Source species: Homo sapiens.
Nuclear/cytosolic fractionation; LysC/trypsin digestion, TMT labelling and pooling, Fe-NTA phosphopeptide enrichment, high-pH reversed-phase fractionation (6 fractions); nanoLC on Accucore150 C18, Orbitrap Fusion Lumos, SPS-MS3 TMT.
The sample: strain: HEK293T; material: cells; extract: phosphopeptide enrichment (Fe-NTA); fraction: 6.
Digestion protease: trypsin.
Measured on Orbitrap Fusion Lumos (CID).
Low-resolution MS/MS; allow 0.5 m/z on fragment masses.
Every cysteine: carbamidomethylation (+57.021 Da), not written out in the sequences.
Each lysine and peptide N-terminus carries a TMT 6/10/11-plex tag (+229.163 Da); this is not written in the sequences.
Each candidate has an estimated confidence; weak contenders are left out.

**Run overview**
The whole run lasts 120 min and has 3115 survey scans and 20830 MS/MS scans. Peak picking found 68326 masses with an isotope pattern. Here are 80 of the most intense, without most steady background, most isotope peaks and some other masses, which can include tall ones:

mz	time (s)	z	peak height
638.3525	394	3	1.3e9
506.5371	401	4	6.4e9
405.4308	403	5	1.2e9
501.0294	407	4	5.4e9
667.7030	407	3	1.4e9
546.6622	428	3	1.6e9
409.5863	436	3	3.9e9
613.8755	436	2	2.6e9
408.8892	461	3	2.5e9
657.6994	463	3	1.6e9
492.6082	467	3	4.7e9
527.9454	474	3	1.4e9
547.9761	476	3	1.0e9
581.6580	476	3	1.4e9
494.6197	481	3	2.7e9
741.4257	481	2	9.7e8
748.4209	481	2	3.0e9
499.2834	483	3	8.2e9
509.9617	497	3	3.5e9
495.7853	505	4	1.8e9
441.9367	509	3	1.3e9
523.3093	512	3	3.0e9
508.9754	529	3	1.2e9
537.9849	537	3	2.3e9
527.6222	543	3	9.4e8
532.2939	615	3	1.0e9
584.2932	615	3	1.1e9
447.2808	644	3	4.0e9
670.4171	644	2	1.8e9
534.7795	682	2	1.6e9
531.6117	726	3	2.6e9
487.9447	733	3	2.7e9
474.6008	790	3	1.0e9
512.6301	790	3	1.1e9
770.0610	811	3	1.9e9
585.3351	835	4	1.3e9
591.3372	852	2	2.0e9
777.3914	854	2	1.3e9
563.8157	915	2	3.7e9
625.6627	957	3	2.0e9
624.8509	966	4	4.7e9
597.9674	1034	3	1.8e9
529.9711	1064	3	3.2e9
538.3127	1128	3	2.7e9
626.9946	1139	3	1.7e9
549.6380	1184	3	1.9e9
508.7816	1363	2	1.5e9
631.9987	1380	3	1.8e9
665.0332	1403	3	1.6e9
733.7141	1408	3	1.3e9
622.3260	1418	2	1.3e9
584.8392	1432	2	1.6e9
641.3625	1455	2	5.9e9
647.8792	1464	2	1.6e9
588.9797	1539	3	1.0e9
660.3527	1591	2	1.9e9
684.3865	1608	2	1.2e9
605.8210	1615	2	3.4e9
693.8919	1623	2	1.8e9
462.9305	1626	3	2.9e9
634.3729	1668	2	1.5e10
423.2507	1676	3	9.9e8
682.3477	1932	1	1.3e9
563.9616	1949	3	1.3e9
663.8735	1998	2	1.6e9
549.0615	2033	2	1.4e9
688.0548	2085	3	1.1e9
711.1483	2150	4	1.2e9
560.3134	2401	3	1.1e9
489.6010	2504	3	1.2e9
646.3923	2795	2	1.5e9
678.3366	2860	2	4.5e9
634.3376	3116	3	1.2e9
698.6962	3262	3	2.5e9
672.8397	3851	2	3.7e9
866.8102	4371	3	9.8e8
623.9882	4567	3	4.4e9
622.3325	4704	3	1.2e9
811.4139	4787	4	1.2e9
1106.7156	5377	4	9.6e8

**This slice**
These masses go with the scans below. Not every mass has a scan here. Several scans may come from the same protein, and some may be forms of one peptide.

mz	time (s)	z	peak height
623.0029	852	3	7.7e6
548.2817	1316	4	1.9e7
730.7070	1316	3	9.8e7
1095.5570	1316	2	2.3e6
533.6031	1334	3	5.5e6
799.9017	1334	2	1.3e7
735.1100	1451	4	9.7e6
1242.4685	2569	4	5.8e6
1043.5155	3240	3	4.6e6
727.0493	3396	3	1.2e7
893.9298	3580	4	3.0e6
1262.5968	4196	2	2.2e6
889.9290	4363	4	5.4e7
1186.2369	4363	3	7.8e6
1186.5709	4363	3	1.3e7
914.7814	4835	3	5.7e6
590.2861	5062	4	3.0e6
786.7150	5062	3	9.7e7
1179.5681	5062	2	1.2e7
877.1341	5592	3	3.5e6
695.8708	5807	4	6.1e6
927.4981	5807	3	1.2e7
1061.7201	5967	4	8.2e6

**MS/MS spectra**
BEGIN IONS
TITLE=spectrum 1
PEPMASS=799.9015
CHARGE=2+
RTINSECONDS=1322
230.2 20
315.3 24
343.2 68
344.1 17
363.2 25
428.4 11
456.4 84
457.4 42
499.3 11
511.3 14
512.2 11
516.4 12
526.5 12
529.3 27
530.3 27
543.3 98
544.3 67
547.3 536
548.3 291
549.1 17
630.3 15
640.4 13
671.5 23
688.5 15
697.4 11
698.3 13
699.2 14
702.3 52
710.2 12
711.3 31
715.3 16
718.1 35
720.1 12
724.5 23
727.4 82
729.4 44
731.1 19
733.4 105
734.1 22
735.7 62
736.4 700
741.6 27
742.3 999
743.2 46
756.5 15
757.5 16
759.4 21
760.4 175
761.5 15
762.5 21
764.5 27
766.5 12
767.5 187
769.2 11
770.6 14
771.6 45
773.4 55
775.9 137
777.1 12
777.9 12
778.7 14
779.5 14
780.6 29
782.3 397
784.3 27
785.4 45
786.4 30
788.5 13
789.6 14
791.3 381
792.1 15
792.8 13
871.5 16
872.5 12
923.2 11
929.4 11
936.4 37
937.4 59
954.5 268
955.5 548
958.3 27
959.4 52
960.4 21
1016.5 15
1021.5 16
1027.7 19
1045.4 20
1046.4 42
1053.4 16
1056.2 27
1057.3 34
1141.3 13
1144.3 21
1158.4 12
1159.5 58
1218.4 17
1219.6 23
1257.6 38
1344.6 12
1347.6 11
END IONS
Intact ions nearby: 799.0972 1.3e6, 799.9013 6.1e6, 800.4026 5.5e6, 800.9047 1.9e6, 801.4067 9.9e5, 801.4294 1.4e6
Fragment matches:
- y3 +STR, 363.2
- y5 +PS, 547.3
- y9, 959.4
- b1 +I, 343.2
- b2 +I, 456.4
- b3 +S, 543.3
- b6 +PGS, 784.3
- y6-98, 630.3
- y6-17, 711.3
- y11-98, 1045.4
- b8-98, 954.5
- b10-17, 1219.6
- a1, 315.3
- prec-18^2+, 791.3
- y9 13C, 960.4
Candidate: IISPGSST[Phospho]PSSTR
Probability: 95%
From: Regulation of nuclear pre-mRNA domain-containing protein 2 (RPRD2, Q5VT52)

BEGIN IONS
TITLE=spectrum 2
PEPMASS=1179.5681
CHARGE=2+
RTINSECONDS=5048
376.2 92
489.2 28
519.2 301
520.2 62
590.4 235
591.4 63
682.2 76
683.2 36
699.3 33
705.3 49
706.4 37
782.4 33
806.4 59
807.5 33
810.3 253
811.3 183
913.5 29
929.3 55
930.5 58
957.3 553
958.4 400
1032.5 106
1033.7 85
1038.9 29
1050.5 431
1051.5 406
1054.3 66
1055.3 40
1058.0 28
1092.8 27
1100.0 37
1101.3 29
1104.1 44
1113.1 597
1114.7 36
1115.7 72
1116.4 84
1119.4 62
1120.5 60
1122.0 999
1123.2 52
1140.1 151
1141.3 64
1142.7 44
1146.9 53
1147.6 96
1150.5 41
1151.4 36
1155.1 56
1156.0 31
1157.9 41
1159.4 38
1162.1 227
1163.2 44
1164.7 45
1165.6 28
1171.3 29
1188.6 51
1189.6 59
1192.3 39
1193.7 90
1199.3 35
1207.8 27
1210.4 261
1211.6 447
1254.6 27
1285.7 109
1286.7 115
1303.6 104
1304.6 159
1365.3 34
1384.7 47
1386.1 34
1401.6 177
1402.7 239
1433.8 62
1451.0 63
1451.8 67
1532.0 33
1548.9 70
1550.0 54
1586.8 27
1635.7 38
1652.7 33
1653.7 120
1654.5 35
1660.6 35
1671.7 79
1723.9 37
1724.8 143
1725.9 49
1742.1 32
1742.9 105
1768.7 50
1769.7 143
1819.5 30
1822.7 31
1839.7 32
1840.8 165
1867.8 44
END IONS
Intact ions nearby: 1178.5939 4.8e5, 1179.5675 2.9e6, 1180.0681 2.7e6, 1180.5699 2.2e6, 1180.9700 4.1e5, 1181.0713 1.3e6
Fragment matches:
- y2 +LK, 489.2
- y3 +T, 590.4
- y4 +D, 705.3
- y5 +T, 806.4
- y7 +PF, 1050.5
- y9 +SS[Phospho], 1304.6
- y10 +P, 1401.6
- b3 +SSD, 519.2
- b4 +Y, 682.2
- b5 +Q, 810.3
- b6 +F, 957.3
- b7 +P, 1054.3
- b12, 1653.7
- b13 +D, 1768.7
- y7-18, 1032.5
- y10-98, 1303.6
- y10-17, 1384.7
- b9-98, 1210.4
- b12-18, 1635.7
- a5, 782.4
- y1 or a2, 376.2
- b3 13C, 520.2
- y3 13C, 591.4
- b4 13C, 683.2
- y5 13C, 807.5
- b6 13C, 958.4
- b7 13C, 1055.3
- b12 13C, 1654.5
Candidate: SSDYQFPSS[Phospho]PFTDTLK
Probability: 98%
From: Protein TASOR (TASOR, Q9UK61)

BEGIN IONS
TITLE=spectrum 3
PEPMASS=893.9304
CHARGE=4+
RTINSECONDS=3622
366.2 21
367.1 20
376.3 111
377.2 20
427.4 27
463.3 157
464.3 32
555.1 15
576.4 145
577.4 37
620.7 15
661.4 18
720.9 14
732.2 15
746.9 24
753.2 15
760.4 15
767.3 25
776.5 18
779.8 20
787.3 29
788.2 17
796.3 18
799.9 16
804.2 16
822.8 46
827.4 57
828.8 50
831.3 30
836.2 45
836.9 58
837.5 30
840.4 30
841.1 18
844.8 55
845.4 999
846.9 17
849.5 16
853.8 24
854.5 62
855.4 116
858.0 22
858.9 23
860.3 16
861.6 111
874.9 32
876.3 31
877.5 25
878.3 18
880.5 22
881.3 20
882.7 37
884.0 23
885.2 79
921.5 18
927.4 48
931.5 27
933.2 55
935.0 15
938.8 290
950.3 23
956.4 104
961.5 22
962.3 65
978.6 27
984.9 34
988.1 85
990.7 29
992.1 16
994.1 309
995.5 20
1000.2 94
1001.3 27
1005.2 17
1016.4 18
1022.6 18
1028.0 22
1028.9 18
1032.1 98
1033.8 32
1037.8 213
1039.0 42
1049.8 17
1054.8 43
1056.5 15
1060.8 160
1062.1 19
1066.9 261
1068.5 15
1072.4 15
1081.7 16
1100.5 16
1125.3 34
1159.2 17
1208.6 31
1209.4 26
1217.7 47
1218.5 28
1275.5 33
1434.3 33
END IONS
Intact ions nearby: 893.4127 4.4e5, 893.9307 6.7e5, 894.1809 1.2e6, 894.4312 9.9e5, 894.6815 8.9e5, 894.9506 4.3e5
Fragment matches:
- y1 +K, 376.3
- y2 +S, 463.3
- y3 +L, 576.4
- b12^2+, 938.8
- b14^2+ +PT, 1037.8
- b18^2+, 1217.7
- b15-98^2+, 1032.1
- y1 13C, 377.2
- y2 13C, 464.3
- y3 13C, 577.4
Candidate: SGT[Phospho]PTQDEMM[Oxidation]DKPTSSSVDTM[Oxidation]SLLSK
Probability: 70%
Close rivals: S[Phospho]GTPTQDEMM[Oxidation]DKPTSSSVDTM[Oxidation]SLLSK (20%)
Same sequence; the site is what is uncertain.
From: Regulation of nuclear pre-mRNA domain-containing protein 2 (RPRD2, Q5VT52)

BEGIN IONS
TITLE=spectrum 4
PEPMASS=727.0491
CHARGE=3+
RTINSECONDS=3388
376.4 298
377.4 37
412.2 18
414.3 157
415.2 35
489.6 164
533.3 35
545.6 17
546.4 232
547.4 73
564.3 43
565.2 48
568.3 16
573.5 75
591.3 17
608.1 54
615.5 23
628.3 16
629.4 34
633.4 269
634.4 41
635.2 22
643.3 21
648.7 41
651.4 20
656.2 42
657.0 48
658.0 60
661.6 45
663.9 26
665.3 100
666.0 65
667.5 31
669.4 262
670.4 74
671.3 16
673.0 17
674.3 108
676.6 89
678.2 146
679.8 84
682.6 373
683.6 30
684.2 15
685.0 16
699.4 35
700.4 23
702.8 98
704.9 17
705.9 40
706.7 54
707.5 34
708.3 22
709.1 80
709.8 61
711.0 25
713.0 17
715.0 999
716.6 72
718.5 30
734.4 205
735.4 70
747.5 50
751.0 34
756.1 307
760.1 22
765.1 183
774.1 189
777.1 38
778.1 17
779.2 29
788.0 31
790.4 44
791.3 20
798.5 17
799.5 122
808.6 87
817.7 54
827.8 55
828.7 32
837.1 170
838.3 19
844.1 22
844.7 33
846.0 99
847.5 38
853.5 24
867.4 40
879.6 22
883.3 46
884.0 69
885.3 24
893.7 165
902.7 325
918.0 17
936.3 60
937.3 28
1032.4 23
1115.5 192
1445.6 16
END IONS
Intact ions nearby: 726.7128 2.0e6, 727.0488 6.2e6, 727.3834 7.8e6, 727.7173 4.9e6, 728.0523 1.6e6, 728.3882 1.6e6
Fragment matches:
- y1 +K, 376.4
- y2 +L, 489.6
- y3 +G, 546.4
- y4 +S, 633.4
- y5 +T, 734.4
- y6 +L, 847.5
- y9^2+ +PSN, 573.5
- y10^2+ +S[Phospho], 657.0
- y12^2+ +PT, 756.1
- b2 +PS, 414.3
- b4 +PG, 568.3
- b5 +T, 669.4
- b7 +PT, 867.4
- b13^2+, 774.1
- b15^2+ +SG, 846.0
- b16^2+ +L, 902.7
- y4-18, 615.5
- b5-18, 651.4
- b12-98^2+, 674.3
- b13-18^2+, 765.1
- b14-18^2+, 808.6
- b15-18^2+, 837.1
- b16-98^2+, 853.5
- y1 13C, 377.4
- b2 13C, 415.2
- y3 13C, 547.4
- y4 13C, 634.4
- b5 13C, 670.4
- y5 13C, 735.4
Candidate: PSPGTPTS[Phospho]PSNLTSGLK
Probability: 75%
Close rivals: PSPGTPTSPS[Phospho]NLTSGLK (20%)
Same sequence; the site is what is uncertain.
From: Regulation of nuclear pre-mRNA domain-containing protein 2 (RPRD2, Q5VT52)

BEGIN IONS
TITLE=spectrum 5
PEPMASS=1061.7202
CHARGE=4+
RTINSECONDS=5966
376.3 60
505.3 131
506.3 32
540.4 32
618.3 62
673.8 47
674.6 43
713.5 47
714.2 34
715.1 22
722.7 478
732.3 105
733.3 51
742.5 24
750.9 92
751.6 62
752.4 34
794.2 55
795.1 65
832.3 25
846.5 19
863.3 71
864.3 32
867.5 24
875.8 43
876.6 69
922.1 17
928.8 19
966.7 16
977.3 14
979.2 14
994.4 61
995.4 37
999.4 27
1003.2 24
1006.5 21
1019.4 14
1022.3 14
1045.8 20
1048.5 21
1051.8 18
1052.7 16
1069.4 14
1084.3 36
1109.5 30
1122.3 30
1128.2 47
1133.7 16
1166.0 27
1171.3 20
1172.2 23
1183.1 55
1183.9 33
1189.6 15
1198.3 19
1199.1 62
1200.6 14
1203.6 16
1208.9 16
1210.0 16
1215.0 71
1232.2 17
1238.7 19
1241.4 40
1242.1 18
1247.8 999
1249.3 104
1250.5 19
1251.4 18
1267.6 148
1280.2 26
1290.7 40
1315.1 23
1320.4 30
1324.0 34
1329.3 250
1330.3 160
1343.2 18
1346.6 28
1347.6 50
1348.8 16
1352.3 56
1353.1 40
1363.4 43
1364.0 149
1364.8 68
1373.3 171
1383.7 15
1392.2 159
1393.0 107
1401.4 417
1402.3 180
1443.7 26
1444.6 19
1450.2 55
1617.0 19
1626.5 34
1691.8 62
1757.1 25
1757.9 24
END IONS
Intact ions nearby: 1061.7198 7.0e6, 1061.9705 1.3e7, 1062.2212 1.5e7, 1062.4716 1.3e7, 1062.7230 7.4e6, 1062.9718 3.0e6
Fragment matches:
- y1 +K, 376.3
- y2 +E, 505.3
- y3 +L, 618.3
- y4 +N, 732.3
- y5 +M, 863.3
- y6 +M, 994.4
- y9 +PSA, 1249.3
- y10 +P, 1346.6
- y10^2+, 673.8
- y11 +P, 1443.7
- y11^2+, 722.7
- y12^2+ +G, 750.9
- b2 +FY, 540.4
- b15^2+, 1109.5
- b16^2+ +F, 1183.1
- b17^2+ +E, 1247.8
- b18^2+ +Y, 1329.3
- b20^2+ +SG, 1401.4
- b20-18^2+, 1392.2
- a8, 1267.6
- b19-17^2+ or b19-18^2+, 1364.0
- y2 13C, 506.3
- y4 13C, 733.3
- y5 13C, 864.3
- y6 13C, 995.4
- y9 13C, 1250.5
- y11 13C, 1444.6
Candidate: FYPDTS[Phospho]FQEDEDYRDFEYSGPPPSAMMNLEK
Probability: 55%
Close rivals: FYPDT[Phospho]SFQEDEDYRDFEYSGPPPSAMMNLEK (35%); FYPDTSFQEDEDY[Phospho]RDFEYSGPPPSAMMNLEK (10%)
Same sequence; the site is what is uncertain.
From: Regulation of nuclear pre-mRNA domain-containing protein 2 (RPRD2, Q5VT52)

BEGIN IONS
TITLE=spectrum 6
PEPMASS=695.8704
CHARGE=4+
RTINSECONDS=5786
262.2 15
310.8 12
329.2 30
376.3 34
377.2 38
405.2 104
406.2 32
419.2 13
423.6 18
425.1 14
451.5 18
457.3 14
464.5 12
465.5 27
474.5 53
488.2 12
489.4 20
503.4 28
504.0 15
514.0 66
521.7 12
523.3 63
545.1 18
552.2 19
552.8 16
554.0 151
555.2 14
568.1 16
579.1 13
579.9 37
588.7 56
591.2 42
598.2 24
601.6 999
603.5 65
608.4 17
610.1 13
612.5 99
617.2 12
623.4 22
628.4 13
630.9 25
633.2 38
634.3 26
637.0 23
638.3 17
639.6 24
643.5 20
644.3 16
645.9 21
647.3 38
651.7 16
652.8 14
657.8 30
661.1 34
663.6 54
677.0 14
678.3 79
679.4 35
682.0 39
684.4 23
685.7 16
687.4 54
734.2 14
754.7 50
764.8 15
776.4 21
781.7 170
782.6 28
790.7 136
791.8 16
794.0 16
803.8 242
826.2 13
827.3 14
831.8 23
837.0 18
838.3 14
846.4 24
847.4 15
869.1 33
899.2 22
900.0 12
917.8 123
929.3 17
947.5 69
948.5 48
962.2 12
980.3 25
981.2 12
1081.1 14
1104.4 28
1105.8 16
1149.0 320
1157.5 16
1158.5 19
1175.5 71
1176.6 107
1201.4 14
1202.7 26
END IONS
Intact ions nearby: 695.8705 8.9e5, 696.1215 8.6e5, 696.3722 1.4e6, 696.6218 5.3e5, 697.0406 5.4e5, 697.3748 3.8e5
Fragment matches:
- y9, 1104.4
- y10^2+ +P, 601.6
- y14^2+, 803.8
- y16^2+ +PM, 917.8
- b1 +V, 329.2
- b3 +PP, 523.3
- b6 +PPE, 846.4
- b7 +T, 947.5
- b9 +PM, 1175.5
- b13^2+, 790.7
- b13-18^2+, 781.7
- b20-98^2+, 1149.0
- b6 13C, 847.4
- b7 13C, 948.5
Candidate: VPPPPETPMPPPLPPT[Phospho]PDQVIVR
Probability: 99%
From: Splicing factor 3A subunit 1 (SF3A1, Q15459)

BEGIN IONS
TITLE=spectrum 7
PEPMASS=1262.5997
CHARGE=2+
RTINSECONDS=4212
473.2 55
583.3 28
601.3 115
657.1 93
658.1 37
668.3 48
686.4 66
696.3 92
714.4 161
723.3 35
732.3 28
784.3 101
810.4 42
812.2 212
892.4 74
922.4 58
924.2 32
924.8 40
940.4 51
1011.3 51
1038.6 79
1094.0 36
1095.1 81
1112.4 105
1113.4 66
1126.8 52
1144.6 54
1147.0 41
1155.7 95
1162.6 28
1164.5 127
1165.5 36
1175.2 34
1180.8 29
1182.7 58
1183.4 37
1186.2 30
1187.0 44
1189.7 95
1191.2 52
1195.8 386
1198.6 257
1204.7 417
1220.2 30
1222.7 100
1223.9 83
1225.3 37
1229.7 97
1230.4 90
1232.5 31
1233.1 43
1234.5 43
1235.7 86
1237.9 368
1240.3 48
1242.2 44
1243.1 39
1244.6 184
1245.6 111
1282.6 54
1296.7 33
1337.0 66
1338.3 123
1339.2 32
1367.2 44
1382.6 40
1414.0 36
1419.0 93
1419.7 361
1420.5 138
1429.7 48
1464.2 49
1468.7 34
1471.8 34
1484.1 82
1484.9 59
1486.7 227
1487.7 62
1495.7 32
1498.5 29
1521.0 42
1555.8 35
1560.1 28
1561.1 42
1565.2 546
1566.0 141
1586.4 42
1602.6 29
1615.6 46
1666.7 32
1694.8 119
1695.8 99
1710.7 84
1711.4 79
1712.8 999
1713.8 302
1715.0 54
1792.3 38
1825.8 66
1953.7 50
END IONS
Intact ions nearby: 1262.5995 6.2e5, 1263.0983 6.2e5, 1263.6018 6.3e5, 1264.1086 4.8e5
Fragment matches:
- y6, 723.3
- y7 +S, 810.4
- y10 +SGG, 1011.3
- y11 +T, 1112.4
- y14 +FGL, 1429.7
- y15 +G, 1486.7
- y16 +E, 1615.6
- y17 +P, 1712.8
- y18 +I, 1825.8
- b5, 812.2
- b7 +PE, 1038.6
- y15-18, 1468.7
- y17-18, 1694.8
- b3-98, 473.2
- b4-98, 601.3
- b5-98, 714.4
- b6-17, 892.4
- b7-98, 940.4
- b9-98, 1144.6
- b12-18, 1495.7
- a5, 784.3
- y11 13C, 1113.4
- y15 13C, 1487.7
- y17-18 13C, 1695.8
- y17 13C, 1713.8
Candidate: SSS[Phospho]QIPEGFGLTSGGSNYSLAR
Probability: 35%
Close rivals: S[Phospho]SSQIPEGFGLTSGGSNYSLAR (35%); SS[Phospho]SQIPEGFGLTSGGSNYSLAR (25%)
Same sequence; the site is what is uncertain.
From: WD repeat-containing protein 7 (WDR7, Q9Y4E6)

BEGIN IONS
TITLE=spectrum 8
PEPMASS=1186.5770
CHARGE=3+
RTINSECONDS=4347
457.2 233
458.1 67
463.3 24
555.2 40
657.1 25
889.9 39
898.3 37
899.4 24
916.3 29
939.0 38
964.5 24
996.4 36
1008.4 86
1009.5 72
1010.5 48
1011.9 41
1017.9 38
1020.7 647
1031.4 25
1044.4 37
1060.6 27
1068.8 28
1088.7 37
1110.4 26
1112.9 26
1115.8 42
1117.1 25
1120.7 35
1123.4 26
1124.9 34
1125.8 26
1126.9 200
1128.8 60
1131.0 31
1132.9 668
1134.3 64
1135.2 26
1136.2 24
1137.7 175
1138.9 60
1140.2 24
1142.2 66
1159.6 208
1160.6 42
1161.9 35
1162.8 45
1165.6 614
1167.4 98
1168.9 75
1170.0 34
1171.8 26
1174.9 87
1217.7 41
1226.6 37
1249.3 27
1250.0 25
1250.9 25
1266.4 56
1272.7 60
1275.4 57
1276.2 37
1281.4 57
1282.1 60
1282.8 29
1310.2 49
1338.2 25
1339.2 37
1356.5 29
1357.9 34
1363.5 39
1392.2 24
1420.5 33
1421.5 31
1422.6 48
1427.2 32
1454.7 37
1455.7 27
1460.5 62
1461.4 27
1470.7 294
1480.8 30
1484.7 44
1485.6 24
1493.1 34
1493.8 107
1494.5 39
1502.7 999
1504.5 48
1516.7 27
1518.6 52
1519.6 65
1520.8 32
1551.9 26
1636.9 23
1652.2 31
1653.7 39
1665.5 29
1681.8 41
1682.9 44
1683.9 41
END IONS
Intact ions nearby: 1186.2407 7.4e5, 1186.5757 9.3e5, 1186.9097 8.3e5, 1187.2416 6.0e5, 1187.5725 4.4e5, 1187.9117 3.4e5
Fragment matches:
- y2 +SK, 463.3
- y7, 1008.4
- y14, 1681.8
- b3 +SGT[Phospho], 555.2
- b7, 996.4
- b11, 1518.6
- b3-98, 457.2
- b11-98, 1420.5
- b3-98 13C, 458.1
- b11-98 13C, 1421.5
- y14 13C, 1682.9
Candidate: SGT[Phospho]PTQDEM[Oxidation]MDKPTSSSVDTMSLLSK as its M+1 isotope
Probability: 35%
Close rivals: S[Phospho]GTPTQDEM[Oxidation]MDKPTSSSVDTMSLLSK as its M+1 isotope (10%)
Same sequence; the site is what is uncertain.
From: Regulation of nuclear pre-mRNA domain-containing protein 2 (RPRD2, Q5VT52), if the peptide is right

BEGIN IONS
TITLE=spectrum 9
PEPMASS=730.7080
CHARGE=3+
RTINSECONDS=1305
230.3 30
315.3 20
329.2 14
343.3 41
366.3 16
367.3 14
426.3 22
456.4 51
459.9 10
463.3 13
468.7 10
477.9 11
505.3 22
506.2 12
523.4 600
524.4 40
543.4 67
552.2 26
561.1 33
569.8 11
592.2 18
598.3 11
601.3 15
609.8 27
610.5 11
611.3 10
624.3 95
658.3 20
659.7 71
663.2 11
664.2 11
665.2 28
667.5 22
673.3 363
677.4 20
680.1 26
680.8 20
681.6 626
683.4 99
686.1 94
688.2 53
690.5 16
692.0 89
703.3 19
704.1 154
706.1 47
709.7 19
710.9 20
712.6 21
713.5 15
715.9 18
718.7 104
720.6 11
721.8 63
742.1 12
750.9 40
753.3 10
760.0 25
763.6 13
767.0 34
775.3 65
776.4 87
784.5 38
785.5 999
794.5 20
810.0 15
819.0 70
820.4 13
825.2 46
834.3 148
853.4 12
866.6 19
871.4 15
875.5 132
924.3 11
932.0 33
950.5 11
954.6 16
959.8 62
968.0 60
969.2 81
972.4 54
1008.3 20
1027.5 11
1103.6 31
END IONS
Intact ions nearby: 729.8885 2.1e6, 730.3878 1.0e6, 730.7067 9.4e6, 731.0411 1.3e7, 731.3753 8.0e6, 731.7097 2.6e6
Relative to scan 1, this peptide measures about 591.31 Da heavier. Shared peaks include that scan's b1, b2, b3 and b6.
Fragment matches:
- y4, 426.3
- y5 +P, 523.4
- y11^2+, 609.8
- y13^2+ +ST, 704.1
- b1 +I, 343.3
- b2 +I, 456.4
- b3 +S, 543.4
- b6 +PGS, 784.5
- b8 +ST, 972.4
- b13^2+, 750.9
- y5-18, 505.3
- y10-18, 1103.6
- y17-98^2+, 819.0
- y18-98^2+, 875.5
- b14-98^2+, 785.5
- b18-98^2+, 959.8
- a1, 315.3
- b12^2+ or y6-17, 673.3
- b14^2+ or b15-98^2+, 834.3
- y5 13C, 524.4
Candidate: IISPGSSTPSSTRS[Phospho]PPPGR
Probability: 90%
From: Regulation of nuclear pre-mRNA domain-containing protein 2 (RPRD2, Q5VT52)

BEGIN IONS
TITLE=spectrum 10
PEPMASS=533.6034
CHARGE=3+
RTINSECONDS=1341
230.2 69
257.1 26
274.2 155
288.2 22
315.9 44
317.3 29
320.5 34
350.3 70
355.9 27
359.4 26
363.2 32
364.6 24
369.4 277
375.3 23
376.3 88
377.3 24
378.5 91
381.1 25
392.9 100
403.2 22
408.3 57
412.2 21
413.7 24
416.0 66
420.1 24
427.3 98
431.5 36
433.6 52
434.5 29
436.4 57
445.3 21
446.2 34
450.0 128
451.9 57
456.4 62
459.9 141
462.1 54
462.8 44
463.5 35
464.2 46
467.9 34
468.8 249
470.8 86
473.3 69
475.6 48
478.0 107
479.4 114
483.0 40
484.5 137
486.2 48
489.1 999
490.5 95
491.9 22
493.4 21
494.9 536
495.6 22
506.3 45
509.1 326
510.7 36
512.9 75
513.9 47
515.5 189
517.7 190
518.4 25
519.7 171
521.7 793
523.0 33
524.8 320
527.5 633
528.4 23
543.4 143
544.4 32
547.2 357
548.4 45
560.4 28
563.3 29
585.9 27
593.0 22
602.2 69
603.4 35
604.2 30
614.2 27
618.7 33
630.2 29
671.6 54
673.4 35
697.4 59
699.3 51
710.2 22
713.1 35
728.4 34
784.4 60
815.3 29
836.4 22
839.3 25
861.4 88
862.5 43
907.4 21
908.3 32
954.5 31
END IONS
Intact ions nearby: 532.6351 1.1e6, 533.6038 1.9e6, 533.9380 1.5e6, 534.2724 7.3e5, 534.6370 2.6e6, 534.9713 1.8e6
Same neutral mass as scan 1, at another charge and at about the same time. The peaks in common include scan 1's b2, b3, b6, y3 and y5.
Fragment matches:
- y3 +STR, 363.2
- y4 +S, 450.0
- y5 +P, 547.2
- y5^2+, 274.2
- y7 +ST[Phospho], 815.3
- b2 +II, 456.4
- b3 +S, 543.4
- b5 +PG, 697.4
- b6 +S, 784.4
- b6^2+, 392.9
- y9-98, 861.4
- y10-18^2+, 519.7
- b7-18^2+, 427.3
- b8-98, 954.5
- b8-98^2+, 478.0
- b8-18^2+, 517.7
- b3 13C, 544.4
- y5 13C, 548.4
- y9-98 13C, 862.5
Candidate: IISPGSST[Phospho]PSSTR
Probability: 95%
From: Regulation of nuclear pre-mRNA domain-containing protein 2 (RPRD2, Q5VT52)

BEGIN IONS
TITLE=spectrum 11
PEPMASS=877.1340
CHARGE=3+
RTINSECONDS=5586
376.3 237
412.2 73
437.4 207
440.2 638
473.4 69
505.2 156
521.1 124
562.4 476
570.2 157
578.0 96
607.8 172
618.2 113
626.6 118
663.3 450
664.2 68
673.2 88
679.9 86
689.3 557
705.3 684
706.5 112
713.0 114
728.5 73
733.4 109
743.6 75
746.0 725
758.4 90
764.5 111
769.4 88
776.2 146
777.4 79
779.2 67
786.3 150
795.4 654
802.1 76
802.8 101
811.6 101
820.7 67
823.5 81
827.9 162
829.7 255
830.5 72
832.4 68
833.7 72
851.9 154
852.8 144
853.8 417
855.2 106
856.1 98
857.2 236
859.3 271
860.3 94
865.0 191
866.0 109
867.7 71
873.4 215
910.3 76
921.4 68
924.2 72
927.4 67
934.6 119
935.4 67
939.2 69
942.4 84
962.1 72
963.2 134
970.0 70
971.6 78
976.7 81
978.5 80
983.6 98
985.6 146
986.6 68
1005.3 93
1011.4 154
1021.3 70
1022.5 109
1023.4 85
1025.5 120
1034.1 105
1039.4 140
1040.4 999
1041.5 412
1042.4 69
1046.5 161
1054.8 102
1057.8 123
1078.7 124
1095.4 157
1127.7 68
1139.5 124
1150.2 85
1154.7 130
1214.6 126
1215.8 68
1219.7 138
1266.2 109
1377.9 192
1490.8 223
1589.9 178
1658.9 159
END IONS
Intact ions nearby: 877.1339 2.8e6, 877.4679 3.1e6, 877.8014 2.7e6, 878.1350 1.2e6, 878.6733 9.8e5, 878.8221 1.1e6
Fragment matches:
- y1 +K, 376.3
- y2 +E, 505.2
- y3 +G, 562.4
- y4 +T, 663.3
- y5 +I, 776.2
- y7 +S[Phospho]P, 1040.4
- y8 +V, 1139.5
- y8^2+, 570.2
- y15^2+, 963.2
- y18^2+ +PPA, 1095.4
- b2 +PL, 440.2
- b5 +PPA, 705.3
- b10, 1214.6
- b10^2+, 607.8
- b11^2+ +Y, 689.3
- b12 +L, 1490.8
- b12^2+, 746.0
- b13 +V, 1589.9
- b13^2+, 795.4
- b15^2+ +S[Phospho]P, 927.4
- b19^2+, 1127.7
- y5-18, 758.4
- y7-98, 942.4
- y7-18, 1022.5
- y9-98, 1154.7
- y9-98^2+, 578.0
- b17-98^2+, 985.6
- b17-18^2+, 1025.5
- b19-98^2+, 1078.7
- a2, 412.2
- y6^2+ or b7^2+, 437.4
- y6 or b7, 873.4
- b14-98 or y13-98, 1658.9
- y4 13C, 664.2
- y5 13C, 777.4
- y7-18 13C, 1023.4
- y7 13C, 1041.5
- b10 13C, 1215.8
Candidate: PLPPAPAPDEYLVS[Phospho]PITGEK
Probability: 98%
From: Splicing factor 3A subunit 1 (SF3A1, Q15459)

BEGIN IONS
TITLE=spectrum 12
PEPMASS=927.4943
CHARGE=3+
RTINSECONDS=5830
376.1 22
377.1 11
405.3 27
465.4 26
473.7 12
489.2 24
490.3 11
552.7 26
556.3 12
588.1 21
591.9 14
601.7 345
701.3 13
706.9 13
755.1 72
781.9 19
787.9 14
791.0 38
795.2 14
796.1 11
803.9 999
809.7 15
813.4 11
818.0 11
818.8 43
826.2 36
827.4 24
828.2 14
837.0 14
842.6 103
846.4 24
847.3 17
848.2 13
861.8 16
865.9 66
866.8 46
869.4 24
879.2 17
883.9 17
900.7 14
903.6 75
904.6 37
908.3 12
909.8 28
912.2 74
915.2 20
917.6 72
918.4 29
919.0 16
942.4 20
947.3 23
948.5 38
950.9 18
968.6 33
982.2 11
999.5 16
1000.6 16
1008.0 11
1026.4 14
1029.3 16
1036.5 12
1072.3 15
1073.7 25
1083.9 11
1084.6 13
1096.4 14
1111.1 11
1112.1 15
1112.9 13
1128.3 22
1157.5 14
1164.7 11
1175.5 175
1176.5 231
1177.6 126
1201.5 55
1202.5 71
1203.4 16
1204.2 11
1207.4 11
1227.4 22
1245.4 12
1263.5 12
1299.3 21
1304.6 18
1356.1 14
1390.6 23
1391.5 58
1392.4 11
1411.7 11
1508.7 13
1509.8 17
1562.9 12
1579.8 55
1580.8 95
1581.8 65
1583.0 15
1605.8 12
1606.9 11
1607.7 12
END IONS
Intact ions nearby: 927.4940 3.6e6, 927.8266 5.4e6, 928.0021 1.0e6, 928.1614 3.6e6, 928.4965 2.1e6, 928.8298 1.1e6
The same neutral mass as scan 6, at another charge. Recurring here: scan 6's b6, b7, b9, y10^2+, y14^2+ and y16^2+.
Fragment matches:
- y7, 826.2
- y10 +PPT[Phospho], 1201.5
- y10^2+, 601.7
- y14^2+, 803.9
- y16^2+ +PM, 917.6
- b6, 846.4
- b7 +T, 947.3
- b9 +PM, 1175.5
- b13, 1579.8
- y7 13C, 827.4
Candidate: VPPPPETPMPPPLPPT[Phospho]PDQVIVR
Probability: 99%
From: Splicing factor 3A subunit 1 (SF3A1, Q15459)

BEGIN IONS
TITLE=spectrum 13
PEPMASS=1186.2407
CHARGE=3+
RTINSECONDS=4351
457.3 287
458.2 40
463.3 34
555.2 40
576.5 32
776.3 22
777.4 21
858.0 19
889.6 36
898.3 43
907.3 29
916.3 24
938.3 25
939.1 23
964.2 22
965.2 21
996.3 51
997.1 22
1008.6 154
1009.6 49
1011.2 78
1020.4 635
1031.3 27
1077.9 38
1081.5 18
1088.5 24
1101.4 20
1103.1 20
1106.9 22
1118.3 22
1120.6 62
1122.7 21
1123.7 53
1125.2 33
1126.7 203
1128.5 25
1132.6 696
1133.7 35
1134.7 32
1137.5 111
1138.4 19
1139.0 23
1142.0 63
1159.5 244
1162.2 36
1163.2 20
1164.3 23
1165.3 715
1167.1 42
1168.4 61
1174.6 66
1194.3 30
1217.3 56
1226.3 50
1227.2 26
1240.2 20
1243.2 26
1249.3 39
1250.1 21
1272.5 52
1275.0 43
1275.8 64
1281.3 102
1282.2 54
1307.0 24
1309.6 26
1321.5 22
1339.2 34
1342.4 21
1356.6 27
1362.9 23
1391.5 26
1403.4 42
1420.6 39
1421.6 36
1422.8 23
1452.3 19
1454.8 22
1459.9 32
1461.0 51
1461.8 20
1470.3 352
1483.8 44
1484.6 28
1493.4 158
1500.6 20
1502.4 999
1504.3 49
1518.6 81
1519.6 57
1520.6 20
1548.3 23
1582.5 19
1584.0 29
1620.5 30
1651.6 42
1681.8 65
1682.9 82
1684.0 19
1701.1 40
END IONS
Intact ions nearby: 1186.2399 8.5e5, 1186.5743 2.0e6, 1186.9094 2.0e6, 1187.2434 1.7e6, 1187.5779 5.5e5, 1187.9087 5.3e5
Fragment matches:
- y2 +SK, 463.3
- y3 +L, 576.5
- y7, 1008.6
- y8 +D, 1123.7
- y12, 1483.8
- y14 +PT, 1681.8
- y15^2+ +K, 1020.4
- y19^2+, 1281.3
- b3 +SGT[Phospho], 555.2
- b7, 996.3
- b9 +EM[Oxidation], 1272.5
- b11 +MD, 1518.6
- b3-98, 457.3
- b9-98, 1174.6
- b11-98, 1420.6
- b19-98^2+, 1226.3
- b21-98^2+, 1342.4
- b3-98 13C, 458.2
- b7 13C, 997.1
- y7 13C, 1009.6
- b11-98 13C, 1421.6
- y12 13C, 1484.6
- b11 13C, 1519.6
- y14 13C, 1682.9
Candidate: SGT[Phospho]PTQDEM[Oxidation]MDKPTSSSVDTMSLLSK
Probability: 70%
Close rivals: S[Phospho]GTPTQDEM[Oxidation]MDKPTSSSVDTMSLLSK (25%); SGTPT[Phospho]QDEM[Oxidation]MDKPTSSSVDTMSLLSK (5%)
Same sequence; the site is what is uncertain.
From: Regulation of nuclear pre-mRNA domain-containing protein 2 (RPRD2, Q5VT52)

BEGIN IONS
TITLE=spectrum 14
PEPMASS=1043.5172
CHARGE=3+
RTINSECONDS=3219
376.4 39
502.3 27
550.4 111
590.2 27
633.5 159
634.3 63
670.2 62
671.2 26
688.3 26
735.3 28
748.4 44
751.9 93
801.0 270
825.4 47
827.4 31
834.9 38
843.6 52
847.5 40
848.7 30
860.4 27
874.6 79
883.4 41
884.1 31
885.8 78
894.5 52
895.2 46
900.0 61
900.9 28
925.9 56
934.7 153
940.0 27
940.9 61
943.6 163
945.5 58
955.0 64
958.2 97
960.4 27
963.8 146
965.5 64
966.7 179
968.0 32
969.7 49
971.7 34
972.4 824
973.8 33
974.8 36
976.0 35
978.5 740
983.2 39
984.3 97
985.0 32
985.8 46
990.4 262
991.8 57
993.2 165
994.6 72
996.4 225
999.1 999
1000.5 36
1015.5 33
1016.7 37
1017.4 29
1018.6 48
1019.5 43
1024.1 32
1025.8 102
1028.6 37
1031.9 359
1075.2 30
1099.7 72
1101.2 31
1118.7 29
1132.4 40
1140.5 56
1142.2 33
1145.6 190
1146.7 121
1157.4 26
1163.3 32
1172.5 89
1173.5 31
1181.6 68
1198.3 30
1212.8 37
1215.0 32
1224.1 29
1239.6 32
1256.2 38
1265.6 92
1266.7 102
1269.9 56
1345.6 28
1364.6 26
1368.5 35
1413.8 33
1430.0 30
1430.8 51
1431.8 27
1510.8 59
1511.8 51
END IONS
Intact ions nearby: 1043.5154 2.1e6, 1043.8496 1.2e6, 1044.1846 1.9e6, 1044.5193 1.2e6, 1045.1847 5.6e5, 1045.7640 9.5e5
Fragment matches:
- y1 +K, 376.4
- y4 +SGL, 633.5
- y6 +LT, 847.5
- y9 +PSN, 1145.6
- y12 +PTS, 1430.8
- y17^2+, 1015.5
- b3 +NTG, 502.3
- b5 +VS, 688.3
- b9, 1099.7
- b9^2+, 550.4
- y16-18^2+, 958.2
- y17-98^2+, 966.7
- b11-98, 1265.6
- b14-98^2+, 801.0
- b16-98^2+, 900.0
- b18-18^2+, 1031.9
- y20^2+ or y21-98^2+, 1172.5
- y4 13C, 634.3
- y9 13C, 1146.7
- y12 13C, 1431.8
Candidate: NTGVSPASRPS[Phospho]PGT[Phospho]PTSPSNLTSGLK
Probability: 80%
Close rivals: NTGVSPASRPS[Phospho]PGTPTS[Phospho]PSNLTSGLK (5%)
Same sequence; the site is what is uncertain.
From: Regulation of nuclear pre-mRNA domain-containing protein 2 (RPRD2, Q5VT52)

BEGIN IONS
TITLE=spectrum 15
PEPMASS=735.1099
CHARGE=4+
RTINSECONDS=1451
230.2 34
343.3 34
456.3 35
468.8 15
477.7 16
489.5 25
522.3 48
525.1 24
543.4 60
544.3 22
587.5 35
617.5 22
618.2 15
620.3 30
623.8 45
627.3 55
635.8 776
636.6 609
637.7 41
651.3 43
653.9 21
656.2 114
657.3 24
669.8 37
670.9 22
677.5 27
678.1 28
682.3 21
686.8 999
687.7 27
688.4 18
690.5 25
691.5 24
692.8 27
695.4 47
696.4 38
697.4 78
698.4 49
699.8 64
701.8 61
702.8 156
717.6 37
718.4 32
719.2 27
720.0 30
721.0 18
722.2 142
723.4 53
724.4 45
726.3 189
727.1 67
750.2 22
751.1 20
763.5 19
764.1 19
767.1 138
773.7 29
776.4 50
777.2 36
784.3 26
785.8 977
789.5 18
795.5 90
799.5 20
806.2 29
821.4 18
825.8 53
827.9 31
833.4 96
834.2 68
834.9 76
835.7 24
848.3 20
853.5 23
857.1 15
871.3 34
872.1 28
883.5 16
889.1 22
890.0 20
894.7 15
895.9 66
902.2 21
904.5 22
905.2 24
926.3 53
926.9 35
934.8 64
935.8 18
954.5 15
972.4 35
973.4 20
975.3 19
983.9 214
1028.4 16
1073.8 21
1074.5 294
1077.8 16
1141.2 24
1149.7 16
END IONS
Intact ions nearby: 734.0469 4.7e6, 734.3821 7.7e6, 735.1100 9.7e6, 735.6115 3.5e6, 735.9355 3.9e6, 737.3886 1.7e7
Compared with scan 9, the neutral mass is about 747.31 Da heavier. Shared peaks include that scan's b1, b2 and b3. Moved by the same mass, divided by the ion's charge: scan 9's y11^2+ to 983.9 (y17^2+ here).
Fragment matches:
- y4, 522.3
- y5 +E, 651.3
- y11^2+, 635.8
- y17^2+, 983.9
- y17^3+, 656.2
- y21^3+, 767.1
- b1 +I, 343.3
- b2 +I, 456.3
- b3 +S, 543.4
- b5 +PG, 697.4
- y7-18, 904.5
- y23-98^3+, 795.5
- b7-18, 853.5
- b14-98^2+, 785.8
- b3 13C, 544.3
Candidate: IISPGSSTPSSTRS[Phospho]PPPGRDESYPR
Probability: 95%
From: Regulation of nuclear pre-mRNA domain-containing protein 2 (RPRD2, Q5VT52)

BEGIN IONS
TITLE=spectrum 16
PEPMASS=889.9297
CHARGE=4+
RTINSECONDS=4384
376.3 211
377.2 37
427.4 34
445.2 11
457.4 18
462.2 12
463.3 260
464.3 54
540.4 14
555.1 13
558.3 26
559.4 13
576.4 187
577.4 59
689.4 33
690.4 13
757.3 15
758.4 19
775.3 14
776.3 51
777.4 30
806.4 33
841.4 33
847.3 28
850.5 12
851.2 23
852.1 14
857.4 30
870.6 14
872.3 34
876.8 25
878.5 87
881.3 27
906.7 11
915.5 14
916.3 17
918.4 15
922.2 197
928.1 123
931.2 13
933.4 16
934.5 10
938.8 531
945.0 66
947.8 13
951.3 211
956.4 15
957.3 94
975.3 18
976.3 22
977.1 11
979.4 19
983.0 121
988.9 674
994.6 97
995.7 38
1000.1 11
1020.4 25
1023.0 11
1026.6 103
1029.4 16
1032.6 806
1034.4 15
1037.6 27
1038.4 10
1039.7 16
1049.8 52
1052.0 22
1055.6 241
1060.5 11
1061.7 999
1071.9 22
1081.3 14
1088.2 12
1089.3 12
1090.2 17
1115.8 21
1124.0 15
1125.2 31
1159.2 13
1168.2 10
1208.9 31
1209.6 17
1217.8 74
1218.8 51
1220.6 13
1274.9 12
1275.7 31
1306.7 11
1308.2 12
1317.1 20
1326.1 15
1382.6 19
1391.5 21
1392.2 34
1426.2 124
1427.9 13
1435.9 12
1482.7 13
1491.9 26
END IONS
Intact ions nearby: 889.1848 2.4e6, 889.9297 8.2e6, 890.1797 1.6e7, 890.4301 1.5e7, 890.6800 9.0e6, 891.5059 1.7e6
Fragment matches:
- y1 +K, 376.3
- y2 +S, 463.3
- y3 +L, 576.4
- y4 +L, 689.4
- y5 +S, 776.3
- y14^2+, 841.4
- y15^2+ +K, 1020.4
- y24^3+, 1061.7
- b6, 881.3
- b12^2+, 938.8
- b14^2+ +PT, 1037.6
- b18^2+, 1217.8
- y3-18, 558.3
- b14-98^2+, 988.9
- y1 13C, 377.2
- y2 13C, 464.3
- y3 13C, 577.4
- y4 13C, 690.4
- y5 13C, 777.4
Candidate: SGT[Phospho]PTQDEM[Oxidation]MDKPTSSSVDTMSLLSK
Probability: 55%
Close rivals: S[Phospho]GTPTQDEM[Oxidation]MDKPTSSSVDTMSLLSK (20%); S[Phospho]GTPTQDEMM[Oxidation]DKPTSSSVDTMSLLSK (20%)
Same sequence; the site is what is uncertain.
From: Regulation of nuclear pre-mRNA domain-containing protein 2 (RPRD2, Q5VT52)

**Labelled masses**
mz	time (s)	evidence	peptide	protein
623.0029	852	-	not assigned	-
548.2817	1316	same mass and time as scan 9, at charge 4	IISPGSSTPSSTRS[Phospho]PPPGR	RPRD2
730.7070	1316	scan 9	IISPGSSTPSSTRS[Phospho]PPPGR	RPRD2
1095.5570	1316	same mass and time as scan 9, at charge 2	IISPGSSTPSSTRS[Phospho]PPPGR	RPRD2
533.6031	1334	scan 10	IISPGSST[Phospho]PSSTR	RPRD2
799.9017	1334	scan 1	IISPGSST[Phospho]PSSTR	RPRD2
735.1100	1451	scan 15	IISPGSSTPSSTRS[Phospho]PPPGRDESYPR	RPRD2
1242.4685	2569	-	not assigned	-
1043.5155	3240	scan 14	NTGVSPASRPS[Phospho]PGT[Phospho]PTSPSNLTSGLK (site uncertain)	RPRD2
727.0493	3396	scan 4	PSPGTPTS[Phospho]PSNLTSGLK (site uncertain)	RPRD2
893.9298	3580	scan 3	SGT[Phospho]PTQDEMM[Oxidation]DKPTSSSVDTM[Oxidation]SLLSK (site uncertain)	RPRD2
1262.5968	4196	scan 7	SSS[Phospho]QIPEGFGLTSGGSNYSLAR (site uncertain)	WDR7
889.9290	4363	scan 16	SGT[Phospho]PTQDEM[Oxidation]MDKPTSSSVDTMSLLSK (site uncertain)	RPRD2
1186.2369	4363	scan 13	SGT[Phospho]PTQDEM[Oxidation]MDKPTSSSVDTMSLLSK (site uncertain)	RPRD2
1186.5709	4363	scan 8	SGT[Phospho]PTQDEM[Oxidation]MDKPTSSSVDTMSLLSK as its M+1 isotope (only a guess)	RPRD2, if the peptide is right
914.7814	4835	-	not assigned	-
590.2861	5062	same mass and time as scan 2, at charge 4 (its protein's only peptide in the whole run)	SSDYQFPSS[Phospho]PFTDTLK	TASOR (rests on one peptide)
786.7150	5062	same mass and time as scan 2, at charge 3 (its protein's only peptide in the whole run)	SSDYQFPSS[Phospho]PFTDTLK	TASOR (rests on one peptide)
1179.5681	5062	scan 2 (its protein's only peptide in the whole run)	SSDYQFPSS[Phospho]PFTDTLK	TASOR (rests on one peptide)
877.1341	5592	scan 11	PLPPAPAPDEYLVS[Phospho]PITGEK	SF3A1
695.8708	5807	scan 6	VPPPPETPMPPPLPPT[Phospho]PDQVIVR	SF3A1
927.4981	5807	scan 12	VPPPPETPMPPPLPPT[Phospho]PDQVIVR	SF3A1
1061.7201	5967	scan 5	FYPDTS[Phospho]FQEDEDYRDFEYSGPPPSAMMNLEK (site uncertain)	RPRD2

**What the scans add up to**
- Scans 1, 3, 4, 5, 9, 10, 13, 14, 15 and 16: 7 peptides of Regulation of nuclear pre-mRNA domain-containing protein 2 (RPRD2, Q5VT52). These scans cover residues 469-494, 730-780 and 821-851 of its 1461 residues. Scan 8 may belong here too.
- Scans 6, 11 and 12: 2 peptides of Splicing factor 3A subunit 1 (SF3A1, Q15459). These scans cover residues 368-390 and 400-419 of its 793 residues.